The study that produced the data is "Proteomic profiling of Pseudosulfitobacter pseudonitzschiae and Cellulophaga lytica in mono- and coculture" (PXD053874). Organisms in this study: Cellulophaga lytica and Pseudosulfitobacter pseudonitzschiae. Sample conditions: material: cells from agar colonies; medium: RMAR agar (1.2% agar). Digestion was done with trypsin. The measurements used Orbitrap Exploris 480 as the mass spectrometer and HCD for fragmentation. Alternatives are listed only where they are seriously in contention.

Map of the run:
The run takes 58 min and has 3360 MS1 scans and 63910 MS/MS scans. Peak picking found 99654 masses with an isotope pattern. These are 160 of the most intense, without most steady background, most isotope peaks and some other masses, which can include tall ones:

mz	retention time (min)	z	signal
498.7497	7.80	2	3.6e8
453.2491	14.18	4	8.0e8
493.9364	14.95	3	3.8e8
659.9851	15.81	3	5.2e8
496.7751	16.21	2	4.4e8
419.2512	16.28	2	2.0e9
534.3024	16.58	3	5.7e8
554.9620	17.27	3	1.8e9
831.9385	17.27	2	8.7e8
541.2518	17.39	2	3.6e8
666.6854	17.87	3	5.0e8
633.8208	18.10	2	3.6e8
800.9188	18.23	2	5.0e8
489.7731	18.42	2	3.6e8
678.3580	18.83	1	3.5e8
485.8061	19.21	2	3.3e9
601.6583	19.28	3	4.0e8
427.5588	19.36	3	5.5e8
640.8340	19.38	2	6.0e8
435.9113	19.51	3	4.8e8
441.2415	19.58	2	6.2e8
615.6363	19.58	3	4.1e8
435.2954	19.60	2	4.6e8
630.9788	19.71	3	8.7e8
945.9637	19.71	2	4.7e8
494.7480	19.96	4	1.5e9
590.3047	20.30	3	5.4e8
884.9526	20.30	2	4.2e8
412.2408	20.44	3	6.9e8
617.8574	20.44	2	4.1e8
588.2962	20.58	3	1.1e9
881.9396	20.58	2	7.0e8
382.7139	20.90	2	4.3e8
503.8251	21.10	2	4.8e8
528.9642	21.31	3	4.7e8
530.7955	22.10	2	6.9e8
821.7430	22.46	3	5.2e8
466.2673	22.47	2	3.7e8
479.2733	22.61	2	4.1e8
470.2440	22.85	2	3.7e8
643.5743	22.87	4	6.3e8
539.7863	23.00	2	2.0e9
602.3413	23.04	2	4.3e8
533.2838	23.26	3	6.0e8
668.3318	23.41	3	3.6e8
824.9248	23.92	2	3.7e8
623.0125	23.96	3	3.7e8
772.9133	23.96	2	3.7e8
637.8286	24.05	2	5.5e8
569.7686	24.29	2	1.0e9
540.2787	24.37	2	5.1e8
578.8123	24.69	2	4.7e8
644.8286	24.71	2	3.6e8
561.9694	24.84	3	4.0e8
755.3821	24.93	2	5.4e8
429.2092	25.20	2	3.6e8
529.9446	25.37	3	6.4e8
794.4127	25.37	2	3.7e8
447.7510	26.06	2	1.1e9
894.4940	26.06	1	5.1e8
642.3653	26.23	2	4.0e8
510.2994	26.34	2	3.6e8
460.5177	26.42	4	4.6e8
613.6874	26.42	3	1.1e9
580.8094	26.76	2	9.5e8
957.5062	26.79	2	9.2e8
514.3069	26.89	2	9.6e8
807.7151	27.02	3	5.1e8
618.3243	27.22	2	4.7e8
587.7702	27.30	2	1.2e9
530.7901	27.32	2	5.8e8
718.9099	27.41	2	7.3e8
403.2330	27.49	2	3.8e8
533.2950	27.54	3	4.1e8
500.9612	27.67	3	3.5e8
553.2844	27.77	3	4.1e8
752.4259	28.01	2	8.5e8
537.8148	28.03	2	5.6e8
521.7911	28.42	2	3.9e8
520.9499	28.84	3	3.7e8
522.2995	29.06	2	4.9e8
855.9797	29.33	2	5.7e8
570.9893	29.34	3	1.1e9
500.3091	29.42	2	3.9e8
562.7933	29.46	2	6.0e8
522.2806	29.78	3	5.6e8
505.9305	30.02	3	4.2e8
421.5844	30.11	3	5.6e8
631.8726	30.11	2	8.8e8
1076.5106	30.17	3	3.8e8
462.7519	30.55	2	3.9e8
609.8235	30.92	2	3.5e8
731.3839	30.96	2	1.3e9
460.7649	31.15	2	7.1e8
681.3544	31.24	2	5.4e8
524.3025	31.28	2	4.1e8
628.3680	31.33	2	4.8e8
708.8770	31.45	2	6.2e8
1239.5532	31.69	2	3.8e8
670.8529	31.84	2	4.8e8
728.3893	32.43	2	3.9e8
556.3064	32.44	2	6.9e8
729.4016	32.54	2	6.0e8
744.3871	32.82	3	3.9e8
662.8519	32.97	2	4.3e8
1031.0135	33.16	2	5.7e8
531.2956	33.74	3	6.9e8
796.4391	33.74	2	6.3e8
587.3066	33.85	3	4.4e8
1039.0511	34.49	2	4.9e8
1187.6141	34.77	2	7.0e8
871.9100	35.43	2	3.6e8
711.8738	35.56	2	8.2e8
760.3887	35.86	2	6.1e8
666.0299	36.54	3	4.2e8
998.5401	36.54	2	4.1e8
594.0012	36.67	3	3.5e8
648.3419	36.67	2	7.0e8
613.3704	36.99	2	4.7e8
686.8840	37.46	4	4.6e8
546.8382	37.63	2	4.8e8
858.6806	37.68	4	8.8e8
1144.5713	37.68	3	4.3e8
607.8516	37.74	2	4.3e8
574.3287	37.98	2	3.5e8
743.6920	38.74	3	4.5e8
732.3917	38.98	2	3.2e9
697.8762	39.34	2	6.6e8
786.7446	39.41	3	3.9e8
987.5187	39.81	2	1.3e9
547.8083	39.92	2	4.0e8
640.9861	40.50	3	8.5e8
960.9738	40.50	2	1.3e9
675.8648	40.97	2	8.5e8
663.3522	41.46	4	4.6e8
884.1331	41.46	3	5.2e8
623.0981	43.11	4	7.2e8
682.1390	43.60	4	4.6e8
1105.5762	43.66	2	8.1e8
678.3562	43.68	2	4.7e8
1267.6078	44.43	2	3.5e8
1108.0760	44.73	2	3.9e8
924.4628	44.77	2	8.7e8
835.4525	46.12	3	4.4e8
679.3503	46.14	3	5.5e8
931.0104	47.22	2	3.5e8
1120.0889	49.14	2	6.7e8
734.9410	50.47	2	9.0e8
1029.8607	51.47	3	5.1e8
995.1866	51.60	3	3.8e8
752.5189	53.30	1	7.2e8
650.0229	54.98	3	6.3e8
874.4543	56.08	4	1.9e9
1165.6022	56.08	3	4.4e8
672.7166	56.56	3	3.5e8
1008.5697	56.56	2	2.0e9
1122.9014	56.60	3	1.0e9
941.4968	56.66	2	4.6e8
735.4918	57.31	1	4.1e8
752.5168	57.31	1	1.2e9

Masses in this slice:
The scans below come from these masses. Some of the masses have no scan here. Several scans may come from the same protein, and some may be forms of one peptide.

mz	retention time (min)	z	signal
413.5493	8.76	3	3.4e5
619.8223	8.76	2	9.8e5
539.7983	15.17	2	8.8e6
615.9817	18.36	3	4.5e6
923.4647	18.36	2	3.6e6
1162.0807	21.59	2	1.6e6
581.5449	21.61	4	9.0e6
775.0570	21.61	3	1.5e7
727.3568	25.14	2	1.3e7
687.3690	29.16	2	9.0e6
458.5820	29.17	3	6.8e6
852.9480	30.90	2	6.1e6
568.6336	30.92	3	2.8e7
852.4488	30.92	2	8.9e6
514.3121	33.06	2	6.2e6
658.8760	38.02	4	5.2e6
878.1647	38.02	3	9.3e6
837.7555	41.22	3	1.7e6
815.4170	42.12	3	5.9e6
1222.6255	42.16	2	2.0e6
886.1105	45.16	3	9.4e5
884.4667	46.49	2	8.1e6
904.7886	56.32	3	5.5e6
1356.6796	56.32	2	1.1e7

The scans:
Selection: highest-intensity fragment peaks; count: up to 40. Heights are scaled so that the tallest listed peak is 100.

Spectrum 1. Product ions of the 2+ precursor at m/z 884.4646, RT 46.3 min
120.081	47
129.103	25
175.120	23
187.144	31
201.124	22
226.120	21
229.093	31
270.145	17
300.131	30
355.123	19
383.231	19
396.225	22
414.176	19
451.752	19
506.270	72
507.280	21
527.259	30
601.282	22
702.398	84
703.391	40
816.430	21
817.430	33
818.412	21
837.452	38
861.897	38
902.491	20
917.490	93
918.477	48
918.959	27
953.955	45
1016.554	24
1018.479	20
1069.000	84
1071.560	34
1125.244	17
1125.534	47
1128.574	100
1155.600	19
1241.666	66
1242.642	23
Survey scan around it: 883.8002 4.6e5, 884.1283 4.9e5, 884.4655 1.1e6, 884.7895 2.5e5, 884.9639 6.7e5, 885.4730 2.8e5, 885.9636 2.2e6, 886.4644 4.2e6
Matched peaks: {"837.452": "y7", "1071.560": "y9", "1128.574": "y10", "1241.666": "y11", "229.093": "b2", "300.131": "b3", "414.176": "b4", "527.259": "b5", "129.103": "y1-H2O", "120.081": "immonium F"}
Proposed peptides:
1. NNANLLGSFPFTFTPK (confidence 90%)
Further peaks fit a co-eluting peptide: GPAGILVNGEYTVTNFVTNPVPSFR, charge 3, m/z 883.80; its peaks: y1 175.120, b3 226.120, b5 396.225, y4 506.270, y6 702.398, y8 917.490, y9 1016.554

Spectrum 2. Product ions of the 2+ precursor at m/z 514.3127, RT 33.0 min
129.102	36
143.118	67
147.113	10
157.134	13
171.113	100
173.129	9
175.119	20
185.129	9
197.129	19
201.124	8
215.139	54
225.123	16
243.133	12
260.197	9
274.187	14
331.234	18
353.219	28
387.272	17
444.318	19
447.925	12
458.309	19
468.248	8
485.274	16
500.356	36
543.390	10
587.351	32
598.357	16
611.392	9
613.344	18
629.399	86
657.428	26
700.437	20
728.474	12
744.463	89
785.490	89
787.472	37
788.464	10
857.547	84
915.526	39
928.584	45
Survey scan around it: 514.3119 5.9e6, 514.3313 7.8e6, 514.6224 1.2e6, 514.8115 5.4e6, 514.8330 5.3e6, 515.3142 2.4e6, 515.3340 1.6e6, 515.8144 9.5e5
Matched peaks: {"175.119": "y1", "274.187": "y2", "387.272": "y3", "500.356": "y4", "629.399": "y5", "728.474": "y6", "785.490": "y7", "243.133": "b2", "611.392": "y5-H2O", "225.123": "b2-H2O", "215.139": "a2"}
Proposed peptides:
1. ELGVELIVR (confidence 99%)

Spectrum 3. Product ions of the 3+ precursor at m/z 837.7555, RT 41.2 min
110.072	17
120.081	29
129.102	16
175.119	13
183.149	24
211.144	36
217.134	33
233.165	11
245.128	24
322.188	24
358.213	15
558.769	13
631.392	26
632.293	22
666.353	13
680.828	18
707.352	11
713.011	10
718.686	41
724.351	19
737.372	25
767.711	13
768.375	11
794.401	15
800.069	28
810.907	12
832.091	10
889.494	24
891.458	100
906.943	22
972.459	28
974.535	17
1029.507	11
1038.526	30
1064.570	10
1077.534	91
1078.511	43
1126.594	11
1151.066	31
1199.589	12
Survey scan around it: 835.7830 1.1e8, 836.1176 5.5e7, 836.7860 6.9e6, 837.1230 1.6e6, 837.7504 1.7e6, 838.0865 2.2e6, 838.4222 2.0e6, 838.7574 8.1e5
Matched peaks: {"175.119": "y1", "322.188": "y2", "794.401": "y6", "891.458": "y7", "1038.526": "y8", "724.351": "y12++", "906.943": "y15++", "972.459": "y16++", "1077.534": "y18++", "718.686": "y18+++", "1151.066": "y19++", "767.711": "y19+++", "1199.589": "y20++", "211.144": "b2", "358.213": "b3", "1064.570": "b9", "737.372": "b13++", "810.907": "b14++", "183.149": "a2", "832.091": "prec-NH3+++", "217.134": "internal-PF-CO", "245.128": "internal-PF", "707.352": "internal-PLMHID", "110.072": "immonium H", "120.081": "immonium F"}
Proposed peptides:
1. IPFPLMHIDTGHNFPETIEFR (confidence 99%)

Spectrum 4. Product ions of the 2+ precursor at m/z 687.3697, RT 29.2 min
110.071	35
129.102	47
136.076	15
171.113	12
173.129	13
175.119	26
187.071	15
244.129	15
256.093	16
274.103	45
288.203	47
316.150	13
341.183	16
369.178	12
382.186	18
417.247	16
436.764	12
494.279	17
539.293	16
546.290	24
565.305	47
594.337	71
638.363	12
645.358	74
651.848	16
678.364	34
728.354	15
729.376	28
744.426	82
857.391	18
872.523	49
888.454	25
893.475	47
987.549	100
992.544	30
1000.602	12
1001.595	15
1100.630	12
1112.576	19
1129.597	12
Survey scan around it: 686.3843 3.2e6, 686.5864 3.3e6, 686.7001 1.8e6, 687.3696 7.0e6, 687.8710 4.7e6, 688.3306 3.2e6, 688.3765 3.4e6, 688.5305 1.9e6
Matched peaks: {"175.119": "y1", "288.203": "y2", "417.247": "y3", "546.290": "y4", "645.358": "y5", "744.426": "y6", "872.523": "y7", "436.764": "y7++", "987.549": "y8", "494.279": "y8++", "1100.630": "y9", "594.337": "y10++", "651.848": "y11++", "187.071": "b2", "274.103": "b3", "729.376": "b7", "256.093": "b3-H2O", "369.178": "b4-H2O", "678.364": "prec-H2O++", "244.129": "internal-DK", "316.150": "internal-DSI"}
Proposed peptides:
1. ADSIDKVVEEIR (confidence 99%)

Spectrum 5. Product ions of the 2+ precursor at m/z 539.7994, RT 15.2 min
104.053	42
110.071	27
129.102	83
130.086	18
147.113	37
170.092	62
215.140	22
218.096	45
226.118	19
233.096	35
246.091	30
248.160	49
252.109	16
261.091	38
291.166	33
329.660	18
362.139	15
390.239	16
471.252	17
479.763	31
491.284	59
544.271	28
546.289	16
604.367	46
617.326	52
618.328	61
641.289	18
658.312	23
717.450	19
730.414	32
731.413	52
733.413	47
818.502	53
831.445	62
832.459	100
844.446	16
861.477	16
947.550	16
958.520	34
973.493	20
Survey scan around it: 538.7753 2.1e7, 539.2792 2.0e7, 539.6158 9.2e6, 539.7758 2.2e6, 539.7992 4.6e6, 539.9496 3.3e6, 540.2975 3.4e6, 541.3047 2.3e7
Matched peaks: {"147.113": "y1", "248.160": "y2", "491.284": "y4", "604.367": "y5", "717.450": "y6", "818.502": "y7", "947.550": "y8", "261.091": "b2", "362.139": "b3", "129.102": "y1-H2O", "130.086": "y1-NH3", "233.096": "a2", "104.053": "immonium M"}
Proposed peptides:
1. METLIKDTK (confidence 90%)
Further peaks fit a co-eluting peptide: KFMHNPQEITVGSK, charge 3, m/z 539.28; its peaks: y3 291.166, y4 390.239, b4 544.271, b5 658.312, y7 733.413, y9 958.520

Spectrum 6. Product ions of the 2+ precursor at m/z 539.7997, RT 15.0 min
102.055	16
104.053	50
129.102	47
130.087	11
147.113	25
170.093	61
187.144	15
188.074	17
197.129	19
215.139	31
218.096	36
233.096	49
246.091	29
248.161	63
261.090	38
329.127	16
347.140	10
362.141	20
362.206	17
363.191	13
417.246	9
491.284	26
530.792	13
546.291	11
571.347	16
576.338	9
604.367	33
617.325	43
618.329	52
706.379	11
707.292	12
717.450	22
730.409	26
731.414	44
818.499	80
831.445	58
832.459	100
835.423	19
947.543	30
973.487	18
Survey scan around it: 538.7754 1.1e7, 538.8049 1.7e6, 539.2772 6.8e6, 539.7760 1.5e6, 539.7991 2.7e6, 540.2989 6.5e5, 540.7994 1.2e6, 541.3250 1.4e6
The same precursor as scan 5 and at about the same time. Shared peaks include that scan's b3, y1, y2, y4, y5, y6, y7 and y8.
Matched peaks: {"147.113": "y1", "248.161": "y2", "363.191": "y3", "491.284": "y4", "604.367": "y5", "717.450": "y6", "818.499": "y7", "947.543": "y8", "261.090": "b2", "362.141": "b3", "129.102": "y1-H2O", "130.087": "y1-NH3", "233.096": "a2", "530.792": "prec-H2O++", "102.055": "immonium E", "104.053": "immonium M"}
Proposed peptides:
1. METLIKDTK (confidence 90%)
Further peaks fit a co-eluting peptide: NMTIAEQAAK, charge 2, m/z 538.77; its peaks: b2 246.091, b3 347.140, y4 417.246, y5 546.291, y6 617.325, y7 730.409

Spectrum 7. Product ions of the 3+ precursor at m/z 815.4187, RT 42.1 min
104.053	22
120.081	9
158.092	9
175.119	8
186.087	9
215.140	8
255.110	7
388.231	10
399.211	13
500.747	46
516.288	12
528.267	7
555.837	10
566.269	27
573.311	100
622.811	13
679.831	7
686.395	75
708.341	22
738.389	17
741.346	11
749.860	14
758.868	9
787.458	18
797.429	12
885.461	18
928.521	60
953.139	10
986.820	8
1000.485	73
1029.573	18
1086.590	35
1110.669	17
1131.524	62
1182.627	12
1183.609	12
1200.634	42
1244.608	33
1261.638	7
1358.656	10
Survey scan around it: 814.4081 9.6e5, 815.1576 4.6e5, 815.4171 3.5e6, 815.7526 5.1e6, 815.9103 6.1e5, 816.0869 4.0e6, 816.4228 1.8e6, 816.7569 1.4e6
Matched peaks: {"175.119": "y1", "388.231": "y3", "516.288": "y4", "573.311": "y5", "686.395": "y6", "928.521": "y8", "1029.573": "y9", "1086.590": "y10", "1200.634": "y11", "399.211": "b3", "738.389": "b6", "885.461": "b7", "1000.485": "b8", "500.747": "b8++", "1131.524": "b9", "566.269": "b9++", "1244.608": "b10", "622.811": "b10++", "1358.656": "b11", "679.831": "b11++", "708.341": "b12++", "758.868": "b13++", "158.092": "y1-NH3", "797.429": "y7-H2O", "1182.627": "y11-H2O", "1183.609": "y11-NH3", "749.860": "b13-H2O++", "186.087": "internal-GQ", "215.140": "internal-TI", "104.053": "immonium M", "120.081": "immonium F"}
Proposed peptides:
1. NQRPELFDMLNGTIEIGQNVR (confidence 99%)

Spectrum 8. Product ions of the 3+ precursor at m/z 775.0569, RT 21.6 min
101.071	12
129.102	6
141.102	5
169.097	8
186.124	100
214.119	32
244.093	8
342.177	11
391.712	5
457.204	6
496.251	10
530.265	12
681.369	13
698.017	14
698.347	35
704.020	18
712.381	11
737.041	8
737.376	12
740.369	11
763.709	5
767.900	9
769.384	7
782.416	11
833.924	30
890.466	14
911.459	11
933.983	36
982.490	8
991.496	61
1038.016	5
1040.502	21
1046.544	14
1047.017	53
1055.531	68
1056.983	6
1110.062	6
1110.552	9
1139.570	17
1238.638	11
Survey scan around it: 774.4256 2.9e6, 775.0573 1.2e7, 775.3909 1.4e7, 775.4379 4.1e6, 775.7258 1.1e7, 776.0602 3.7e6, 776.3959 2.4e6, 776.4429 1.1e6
Matched peaks: {"496.251": "y4", "681.369": "y6", "782.416": "y7", "391.712": "y7++", "911.459": "y8", "1040.502": "y9", "1139.570": "y10", "1238.638": "y11", "712.381": "y13++", "833.924": "y15++", "890.466": "y16++", "933.983": "y17++", "991.496": "y18++", "1055.531": "y19++", "704.020": "y19+++", "737.041": "y20+++", "214.119": "b2", "342.177": "b3", "457.204": "b4", "767.900": "y14-NH3++", "982.490": "y18-H2O++", "1047.017": "y19-NH3++", "698.347": "b13-NH3++", "186.124": "a2", "769.384": "prec-NH3+++", "244.093": "internal-QD", "101.071": "immonium Q", "737.376": "y20+++ isotope"}
Proposed peptides:
1. NVQDSIDQGKVVEETGKYASR (confidence 99%)

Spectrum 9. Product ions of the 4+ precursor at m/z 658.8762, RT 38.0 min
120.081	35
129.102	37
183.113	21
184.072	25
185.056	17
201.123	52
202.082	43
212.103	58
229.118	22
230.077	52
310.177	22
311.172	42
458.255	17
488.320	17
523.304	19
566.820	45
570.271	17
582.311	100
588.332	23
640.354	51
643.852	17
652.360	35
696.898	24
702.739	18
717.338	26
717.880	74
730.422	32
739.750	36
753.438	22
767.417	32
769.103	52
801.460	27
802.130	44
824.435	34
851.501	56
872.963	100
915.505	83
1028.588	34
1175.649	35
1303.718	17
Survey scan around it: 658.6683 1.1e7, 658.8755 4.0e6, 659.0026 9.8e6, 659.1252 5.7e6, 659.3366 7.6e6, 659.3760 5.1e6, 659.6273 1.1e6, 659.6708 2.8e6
Matched peaks: {"488.320": "y4", "523.304": "y10++", "566.820": "y11++", "640.354": "y12++", "696.898": "y13++", "753.438": "y14++", "851.501": "y16++", "702.739": "y19+++", "769.103": "y21+++", "802.130": "y22+++", "229.118": "b2", "915.505": "b17++", "310.177": "b3-H2O", "201.123": "a2", "184.072": "internal-SGG-H2O", "202.082": "internal-SGG", "120.081": "immonium F"}
Proposed peptides:
1. EVVAQFEKPVLLFSGGKDSITLVR (confidence 90%)
Further peaks fit a co-eluting peptide: NDPNVMQFINAANEKLR, charge 3, m/z 658.67; its peaks: b2 230.077, y6 730.422, y7 801.460, y9 1028.588, y10 1175.649, y11 1303.718

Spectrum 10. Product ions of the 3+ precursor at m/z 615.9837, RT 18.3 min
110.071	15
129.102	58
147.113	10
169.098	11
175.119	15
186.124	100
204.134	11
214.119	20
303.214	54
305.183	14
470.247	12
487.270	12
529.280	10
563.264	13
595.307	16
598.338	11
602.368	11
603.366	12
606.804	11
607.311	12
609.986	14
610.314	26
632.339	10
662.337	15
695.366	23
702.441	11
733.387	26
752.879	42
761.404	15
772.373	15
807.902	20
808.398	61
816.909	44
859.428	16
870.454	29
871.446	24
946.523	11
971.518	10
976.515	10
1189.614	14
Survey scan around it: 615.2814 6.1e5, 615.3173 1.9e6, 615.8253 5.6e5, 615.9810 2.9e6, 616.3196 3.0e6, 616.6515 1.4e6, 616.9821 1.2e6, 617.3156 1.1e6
Against scan 8, the neutral mass is about 477.22 Da lighter. The peaks in common include scan 8's b2. Moved by the same mass, divided by the ion's charge: scan 8's y10 to 662.337 (y6 here), y11 to 761.404 (y7 here), y15++ to 595.307 (y11++ here), y17++ to 695.366 (y13++ here), y18++ to 752.879 (y14++ here).
Matched peaks: {"147.113": "y1", "204.134": "y2", "305.183": "y3", "563.264": "y5", "662.337": "y6", "761.404": "y7", "946.523": "y9", "1189.614": "y11", "595.307": "y11++", "695.366": "y13++", "752.879": "y14++", "816.909": "y15++", "214.119": "b2", "129.102": "y1-H2O", "529.280": "y10-NH3++", "807.902": "y15-H2O++", "808.398": "y15-NH3++", "186.124": "a2"}
Proposed peptides:
1. NVQDSIDQGKVVEETGK (confidence 90%)

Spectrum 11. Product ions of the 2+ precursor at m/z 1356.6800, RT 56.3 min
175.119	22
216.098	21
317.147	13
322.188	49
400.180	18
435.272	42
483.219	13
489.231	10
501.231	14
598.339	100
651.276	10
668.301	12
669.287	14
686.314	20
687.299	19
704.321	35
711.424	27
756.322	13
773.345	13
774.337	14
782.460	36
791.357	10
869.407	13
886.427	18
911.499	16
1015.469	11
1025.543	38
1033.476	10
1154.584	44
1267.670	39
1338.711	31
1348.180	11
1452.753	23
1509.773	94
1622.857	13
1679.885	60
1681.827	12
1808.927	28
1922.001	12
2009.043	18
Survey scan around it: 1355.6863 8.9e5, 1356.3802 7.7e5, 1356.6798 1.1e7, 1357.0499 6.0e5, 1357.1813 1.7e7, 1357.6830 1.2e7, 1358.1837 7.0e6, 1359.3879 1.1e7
Matched peaks: {"175.119": "y1", "322.188": "y2", "435.272": "y3", "598.339": "y4", "711.424": "y5", "782.460": "y6", "911.499": "y7", "1025.543": "y8", "1154.584": "y9", "1267.670": "y10", "1338.711": "y11", "1452.753": "y12", "1509.773": "y13", "1622.857": "y14", "1679.885": "y15", "1808.927": "y16", "1922.001": "y17", "2009.043": "y18", "216.098": "b2", "317.147": "b3", "704.321": "b7", "791.357": "b8", "1033.476": "b10", "400.180": "b4-H2O", "501.231": "b5-H2O", "686.314": "b7-H2O", "687.299": "b7-NH3", "773.345": "b8-H2O", "886.427": "b9-H2O", "1015.469": "b10-H2O", "1348.180": "prec-NH3++"}
Proposed peptides:
1. SQTTTNASLEGLGNALENEAIYIFR (confidence 99%)

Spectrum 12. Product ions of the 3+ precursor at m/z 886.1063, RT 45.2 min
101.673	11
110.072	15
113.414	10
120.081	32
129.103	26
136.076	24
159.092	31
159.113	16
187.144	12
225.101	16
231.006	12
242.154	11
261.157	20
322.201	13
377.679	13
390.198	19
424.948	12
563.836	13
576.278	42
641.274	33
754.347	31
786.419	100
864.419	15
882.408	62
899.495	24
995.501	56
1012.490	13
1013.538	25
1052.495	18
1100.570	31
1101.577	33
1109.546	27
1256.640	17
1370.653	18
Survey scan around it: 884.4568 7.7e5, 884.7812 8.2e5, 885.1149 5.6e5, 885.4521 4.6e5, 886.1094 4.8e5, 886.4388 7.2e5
Matched peaks: {"261.157": "y2", "390.198": "y3", "576.278": "y4", "786.419": "y6", "899.495": "y7", "1013.538": "y8", "1100.570": "y9", "225.101": "b2", "641.274": "b6", "754.347": "b7", "377.679": "b7++", "882.408": "b8", "995.501": "b9", "1052.495": "b10", "1109.546": "b11", "1370.653": "b13", "129.103": "y1-H2O", "110.072": "immonium H", "120.081": "immonium F", "159.092": "immonium W", "1101.577": "y9 isotope"}
Proposed peptides:
1. HSNSNTLQIGGFNWSNLPIWENK (confidence 99%)

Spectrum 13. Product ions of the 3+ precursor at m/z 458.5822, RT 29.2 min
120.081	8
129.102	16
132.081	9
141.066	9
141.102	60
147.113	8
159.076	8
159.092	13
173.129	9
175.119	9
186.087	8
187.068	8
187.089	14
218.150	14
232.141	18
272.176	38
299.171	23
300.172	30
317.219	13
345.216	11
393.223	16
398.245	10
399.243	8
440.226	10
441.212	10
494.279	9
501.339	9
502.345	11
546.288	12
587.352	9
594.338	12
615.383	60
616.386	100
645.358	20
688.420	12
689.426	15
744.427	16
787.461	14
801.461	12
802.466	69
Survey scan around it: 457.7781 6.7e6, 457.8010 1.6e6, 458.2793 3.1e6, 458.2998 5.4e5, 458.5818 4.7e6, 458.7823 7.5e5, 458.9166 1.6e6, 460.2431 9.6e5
The same neutral mass as scan 4, at another charge and at about the same time. Shared peaks include that scan's y1, y4, y5, y6, y8++ and y10++.
Matched peaks: {"175.119": "y1", "546.288": "y4", "645.358": "y5", "744.427": "y6", "494.279": "y8++", "594.338": "y10++", "159.076": "a2"}
Proposed peptides:
1. ADSIDKVVEEIR (confidence 90%)

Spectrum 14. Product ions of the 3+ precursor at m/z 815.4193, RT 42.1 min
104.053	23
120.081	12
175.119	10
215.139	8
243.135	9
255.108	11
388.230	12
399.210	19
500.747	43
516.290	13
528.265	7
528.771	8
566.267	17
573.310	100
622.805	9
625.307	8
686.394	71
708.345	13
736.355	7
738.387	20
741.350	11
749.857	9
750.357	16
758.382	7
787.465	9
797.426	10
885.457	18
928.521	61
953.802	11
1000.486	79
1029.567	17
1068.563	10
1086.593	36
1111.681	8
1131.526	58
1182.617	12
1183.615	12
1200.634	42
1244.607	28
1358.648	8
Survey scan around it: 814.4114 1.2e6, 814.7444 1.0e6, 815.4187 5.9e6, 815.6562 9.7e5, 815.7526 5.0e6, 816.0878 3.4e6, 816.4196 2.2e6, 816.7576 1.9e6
Same precursor as scan 7 and at about the same time. Shared peaks include that scan's y3, y4, y5, y6, y8, y9, y10 and y11.
Matched peaks: {"175.119": "y1", "388.230": "y3", "516.290": "y4", "573.310": "y5", "686.394": "y6", "928.521": "y8", "1029.567": "y9", "1086.593": "y10", "1200.634": "y11", "399.210": "b3", "625.307": "b5", "738.387": "b6", "885.457": "b7", "1000.486": "b8", "500.747": "b8++", "1131.526": "b9", "566.267": "b9++", "1244.607": "b10", "622.805": "b10++", "1358.648": "b11", "708.345": "b12++", "797.426": "y7-H2O", "1182.617": "y11-H2O", "1183.615": "y11-NH3", "749.857": "b13-H2O++", "750.357": "b13-NH3++", "215.139": "internal-TI", "243.135": "internal-EL", "104.053": "immonium M", "120.081": "immonium F"}
Proposed peptides:
1. NQRPELFDMLNGTIEIGQNVR (confidence 99%)

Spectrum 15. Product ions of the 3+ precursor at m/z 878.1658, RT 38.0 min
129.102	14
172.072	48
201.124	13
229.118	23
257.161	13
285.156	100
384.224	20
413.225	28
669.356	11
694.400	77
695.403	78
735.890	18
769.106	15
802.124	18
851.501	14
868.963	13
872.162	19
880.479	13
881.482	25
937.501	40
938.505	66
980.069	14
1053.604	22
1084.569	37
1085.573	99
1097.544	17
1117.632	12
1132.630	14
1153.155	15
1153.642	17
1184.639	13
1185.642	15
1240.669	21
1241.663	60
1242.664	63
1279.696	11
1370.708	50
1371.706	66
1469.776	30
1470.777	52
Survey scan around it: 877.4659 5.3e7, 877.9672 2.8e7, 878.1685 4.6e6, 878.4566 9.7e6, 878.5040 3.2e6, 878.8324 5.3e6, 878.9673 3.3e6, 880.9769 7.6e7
The same neutral mass as scan 9, at another charge and at about the same time. Recurring here: scan 9's b2, y16++, y21+++ and y22+++.
Matched peaks: {"1132.630": "y11", "1279.696": "y12", "851.501": "y16++", "980.069": "y18++", "1053.604": "y19++", "1117.632": "y20++", "1153.155": "y21++", "769.106": "y21+++", "802.124": "y22+++", "229.118": "b2", "257.161": "y2-NH3", "201.124": "a2", "872.162": "prec-H2O+++"}
Proposed peptides:
1. EVVAQFEKPVLLFSGGKDSITLVR (confidence 90%)
Further peaks fit a co-eluting peptide: NGIVEGVFGWPAIHTR, charge 2, m/z 876.96; its peaks: b2 172.072, b3 285.156, b4 384.224, y3 413.225, b7 669.356, y6 694.400, y7 880.479, y8 937.501, y9 1084.569

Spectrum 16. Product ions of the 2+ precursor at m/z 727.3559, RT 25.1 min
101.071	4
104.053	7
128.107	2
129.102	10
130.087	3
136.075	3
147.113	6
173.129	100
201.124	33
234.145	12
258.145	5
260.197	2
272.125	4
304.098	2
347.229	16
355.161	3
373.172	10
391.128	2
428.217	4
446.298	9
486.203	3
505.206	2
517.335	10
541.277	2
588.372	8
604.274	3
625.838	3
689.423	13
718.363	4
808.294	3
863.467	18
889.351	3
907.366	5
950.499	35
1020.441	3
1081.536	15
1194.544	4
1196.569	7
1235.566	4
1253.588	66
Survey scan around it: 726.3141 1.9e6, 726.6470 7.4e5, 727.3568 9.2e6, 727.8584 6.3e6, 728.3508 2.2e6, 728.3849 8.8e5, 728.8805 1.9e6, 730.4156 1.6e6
Matched peaks: {"147.113": "y1", "234.145": "y2", "347.229": "y3", "446.298": "y4", "517.335": "y5", "588.372": "y6", "689.423": "y7", "863.467": "y8", "950.499": "y9", "1081.536": "y10", "541.277": "y10++", "1196.569": "y11", "1253.588": "y12", "201.124": "b2", "258.145": "b3", "373.172": "b4", "129.102": "y1-H2O", "130.087": "y1-NH3", "355.161": "b4-H2O", "486.203": "b5-H2O", "173.129": "a2", "272.125": "internal-VGD", "304.098": "internal-GDM", "391.128": "internal-GDMS", "104.053": "immonium M"}
Proposed peptides:
1. TVGDMSC[+71.0371]TAAVLSK (confidence 90%)

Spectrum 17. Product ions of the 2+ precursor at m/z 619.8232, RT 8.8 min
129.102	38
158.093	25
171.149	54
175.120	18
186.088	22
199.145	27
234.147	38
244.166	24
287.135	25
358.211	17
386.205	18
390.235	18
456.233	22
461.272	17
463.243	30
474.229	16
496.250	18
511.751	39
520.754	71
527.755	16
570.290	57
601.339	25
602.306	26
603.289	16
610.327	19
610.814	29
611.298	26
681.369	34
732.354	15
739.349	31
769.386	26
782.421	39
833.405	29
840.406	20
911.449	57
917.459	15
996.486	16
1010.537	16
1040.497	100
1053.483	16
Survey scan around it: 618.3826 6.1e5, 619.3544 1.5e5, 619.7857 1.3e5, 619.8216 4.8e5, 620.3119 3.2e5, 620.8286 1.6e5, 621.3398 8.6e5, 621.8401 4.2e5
Compared with scan 8, this peptide measures about 1084.52 Da lighter. Recurring here: scan 8's y4, y6, y7, y8 and y9.
Matched peaks: {"175.120": "y1", "496.250": "y4", "681.369": "y6", "782.421": "y7", "911.449": "y8", "456.233": "y8++", "1040.497": "y9", "520.754": "y9++", "570.290": "y10++", "199.145": "b2", "158.093": "y1-NH3", "511.751": "y9-H2O++", "171.149": "a2", "610.814": "prec-H2O++", "611.298": "prec-NH3++"}
Proposed peptides:
1. VVEETGKYASR (confidence 99%)

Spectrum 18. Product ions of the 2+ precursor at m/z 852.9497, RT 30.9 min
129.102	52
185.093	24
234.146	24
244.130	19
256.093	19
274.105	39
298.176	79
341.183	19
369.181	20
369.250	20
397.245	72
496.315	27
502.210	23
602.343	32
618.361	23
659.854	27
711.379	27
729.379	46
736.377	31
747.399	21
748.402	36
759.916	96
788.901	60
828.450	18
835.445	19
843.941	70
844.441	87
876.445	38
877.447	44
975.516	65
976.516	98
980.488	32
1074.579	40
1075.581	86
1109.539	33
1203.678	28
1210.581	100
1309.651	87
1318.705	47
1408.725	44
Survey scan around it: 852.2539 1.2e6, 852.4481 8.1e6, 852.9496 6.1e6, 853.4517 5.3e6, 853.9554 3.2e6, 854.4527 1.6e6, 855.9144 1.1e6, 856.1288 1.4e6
Matched peaks: {"234.146": "y2", "618.361": "y5", "747.399": "y6", "876.445": "y7", "975.516": "y8", "1074.579": "y9", "274.105": "b3", "502.210": "b5", "729.379": "b7", "828.450": "b8", "129.102": "y1-H2O", "256.093": "b3-H2O", "369.181": "b4-H2O", "711.379": "b7-H2O", "843.941": "prec-NH3++", "748.402": "y6 isotope", "844.441": "prec-NH3++ isotope", "877.447": "y7 isotope", "976.516": "y8 isotope", "1075.581": "y9 isotope"}
Proposed peptides:
1. ADSIDKVVEEIRDSK at M+1 (confidence 99%)

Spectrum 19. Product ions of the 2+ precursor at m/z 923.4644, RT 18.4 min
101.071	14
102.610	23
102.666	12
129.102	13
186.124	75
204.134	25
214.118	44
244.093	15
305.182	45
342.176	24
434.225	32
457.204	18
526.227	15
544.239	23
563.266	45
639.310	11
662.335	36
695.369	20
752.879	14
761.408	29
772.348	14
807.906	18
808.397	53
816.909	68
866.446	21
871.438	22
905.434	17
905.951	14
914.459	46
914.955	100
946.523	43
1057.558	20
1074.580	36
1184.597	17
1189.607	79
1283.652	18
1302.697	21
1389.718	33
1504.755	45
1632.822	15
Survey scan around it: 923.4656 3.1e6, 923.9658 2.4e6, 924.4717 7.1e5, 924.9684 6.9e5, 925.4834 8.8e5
Same neutral mass as scan 10, in a different charge state and at about the same time. Recurring here: that scan's y5, y6, y7, y9, y11, y13++, y14++ and y15++.
Matched peaks: {"204.134": "y2", "305.182": "y3", "434.225": "y4", "563.266": "y5", "662.335": "y6", "761.408": "y7", "946.523": "y9", "1074.580": "y10", "1189.607": "y11", "1302.697": "y12", "1389.718": "y13", "695.369": "y13++", "1504.755": "y14", "752.879": "y14++", "1632.822": "y15", "816.909": "y15++", "866.446": "y16++", "214.118": "b2", "342.176": "b3", "457.204": "b4", "544.239": "b5", "772.348": "b7", "1184.597": "b11", "1283.652": "b12", "129.102": "y1-H2O", "1057.558": "y10-NH3", "807.906": "y15-H2O++", "808.397": "y15-NH3++", "526.227": "b5-H2O", "639.310": "b6-H2O", "186.124": "a2", "914.459": "prec-H2O++", "914.955": "prec-NH3++", "244.093": "internal-QD", "101.071": "immonium Q"}
Proposed peptides:
1. NVQDSIDQGKVVEETGK (confidence 99%)

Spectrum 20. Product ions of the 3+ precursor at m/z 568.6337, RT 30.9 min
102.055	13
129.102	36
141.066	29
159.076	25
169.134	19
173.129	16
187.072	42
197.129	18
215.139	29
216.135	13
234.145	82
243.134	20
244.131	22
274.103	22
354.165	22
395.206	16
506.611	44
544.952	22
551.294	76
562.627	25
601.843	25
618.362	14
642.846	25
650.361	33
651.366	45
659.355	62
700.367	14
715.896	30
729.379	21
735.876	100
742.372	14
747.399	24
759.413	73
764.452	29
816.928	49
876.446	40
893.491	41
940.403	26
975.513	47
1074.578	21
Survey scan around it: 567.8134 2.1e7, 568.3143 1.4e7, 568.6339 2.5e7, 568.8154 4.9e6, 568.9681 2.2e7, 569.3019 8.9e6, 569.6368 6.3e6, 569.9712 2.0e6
Compared with scan 4, this peptide measures about 330.15 Da heavier. The peaks in common include that scan's b2, b3 and b7. Moved by the same mass: that scan's y2 to 618.362 (y5 here), y3 to 747.399 (y6 here), y4 to 876.446 (y7 here), y5 to 975.513 (y8 here), y6 to 1074.578 (y9 here).
Matched peaks: {"234.145": "y2", "618.362": "y5", "747.399": "y6", "876.446": "y7", "975.513": "y8", "1074.578": "y9", "601.843": "y10++", "659.355": "y11++", "715.896": "y12++", "759.413": "y13++", "506.611": "y13+++", "816.928": "y14++", "544.952": "y14+++", "187.072": "b2", "274.103": "b3", "729.379": "b7", "735.876": "b13++", "129.102": "y1-H2O", "216.135": "y2-H2O", "159.076": "a2", "562.627": "prec-H2O+++", "215.139": "internal-EI-CO", "243.134": "internal-EI", "244.131": "internal-DK", "102.055": "immonium E"}
Proposed peptides:
1. ADSIDKVVEEIRDSK (confidence 99%)

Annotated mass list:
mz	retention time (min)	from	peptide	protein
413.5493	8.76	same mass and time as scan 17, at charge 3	VVEETGKYASR	Sulfate adenylyltransferase subunit 2 (F0RD91)
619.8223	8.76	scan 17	VVEETGKYASR	Sulfate adenylyltransferase subunit 2 (F0RD91)
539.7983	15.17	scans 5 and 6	METLIKDTK	Sulfate adenylyltransferase subunit 2 (F0RD91)
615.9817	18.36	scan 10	NVQDSIDQGKVVEETGK	Sulfate adenylyltransferase subunit 2 (F0RD91)
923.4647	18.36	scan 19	NVQDSIDQGKVVEETGK	Sulfate adenylyltransferase subunit 2 (F0RD91)
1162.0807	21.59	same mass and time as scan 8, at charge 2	NVQDSIDQGKVVEETGKYASR	Sulfate adenylyltransferase subunit 2 (F0RD91)
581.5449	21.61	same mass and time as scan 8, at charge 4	NVQDSIDQGKVVEETGKYASR	Sulfate adenylyltransferase subunit 2 (F0RD91)
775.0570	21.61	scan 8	NVQDSIDQGKVVEETGKYASR	Sulfate adenylyltransferase subunit 2 (F0RD91)
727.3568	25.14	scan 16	TVGDMSC[+71.0371]TAAVLSK	Sulfate adenylyltransferase subunit 2 (F0RD91)
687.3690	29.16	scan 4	ADSIDKVVEEIR	Sulfate adenylyltransferase subunit 2 (F0RD91)
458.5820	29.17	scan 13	ADSIDKVVEEIR	Sulfate adenylyltransferase subunit 2 (F0RD91)
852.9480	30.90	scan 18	ADSIDKVVEEIRDSK at M+1	Sulfate adenylyltransferase subunit 2 (F0RD91)
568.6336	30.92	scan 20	ADSIDKVVEEIRDSK	Sulfate adenylyltransferase subunit 2 (F0RD91)
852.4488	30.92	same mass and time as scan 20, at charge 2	ADSIDKVVEEIRDSK	Sulfate adenylyltransferase subunit 2 (F0RD91)
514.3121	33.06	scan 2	ELGVELIVR	Sulfate adenylyltransferase subunit 2 (F0RD91)
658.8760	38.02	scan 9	EVVAQFEKPVLLFSGGKDSITLVR	Sulfate adenylyltransferase subunit 2 (F0RD91)
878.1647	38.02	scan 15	EVVAQFEKPVLLFSGGKDSITLVR	Sulfate adenylyltransferase subunit 2 (F0RD91)
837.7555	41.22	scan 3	IPFPLMHIDTGHNFPETIEFR	Sulfate adenylyltransferase subunit 2 (F0RD91)
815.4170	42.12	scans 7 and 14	NQRPELFDMLNGTIEIGQNVR	Sulfate adenylyltransferase subunit 2 (F0RD91)
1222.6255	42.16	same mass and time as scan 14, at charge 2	NQRPELFDMLNGTIEIGQNVR	Sulfate adenylyltransferase subunit 2 (F0RD91)
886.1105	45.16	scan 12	HSNSNTLQIGGFNWSNLPIWENK	Aspartyl protease (F0RD42)
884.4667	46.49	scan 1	NNANLLGSFPFTFTPK	Aspartyl protease (F0RD42)
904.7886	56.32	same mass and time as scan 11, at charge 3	SQTTTNASLEGLGNALENEAIYIFR	Sulfate adenylyltransferase subunit 2 (F0RD91)
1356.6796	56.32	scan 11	SQTTTNASLEGLGNALENEAIYIFR	Sulfate adenylyltransferase subunit 2 (F0RD91)

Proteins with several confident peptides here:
- Scans 1 and 12: 2 peptides of Aspartyl protease (Celly_1920, F0RD42). These scans cover residues 24-39 and 97-119 of its 302 residues.
- Scans 2, 3, 4, 5, 6, 7, 8, 9, 10, 11, 13, 14, 15, 16, 17, 18, 19 and 20: 12 peptides of Sulfate adenylyltransferase subunit 2 (Celly_1970, F0RD91). These scans cover residues 1-58, 69-89, 95-124, 175-195 and 261-289 of its 315 residues.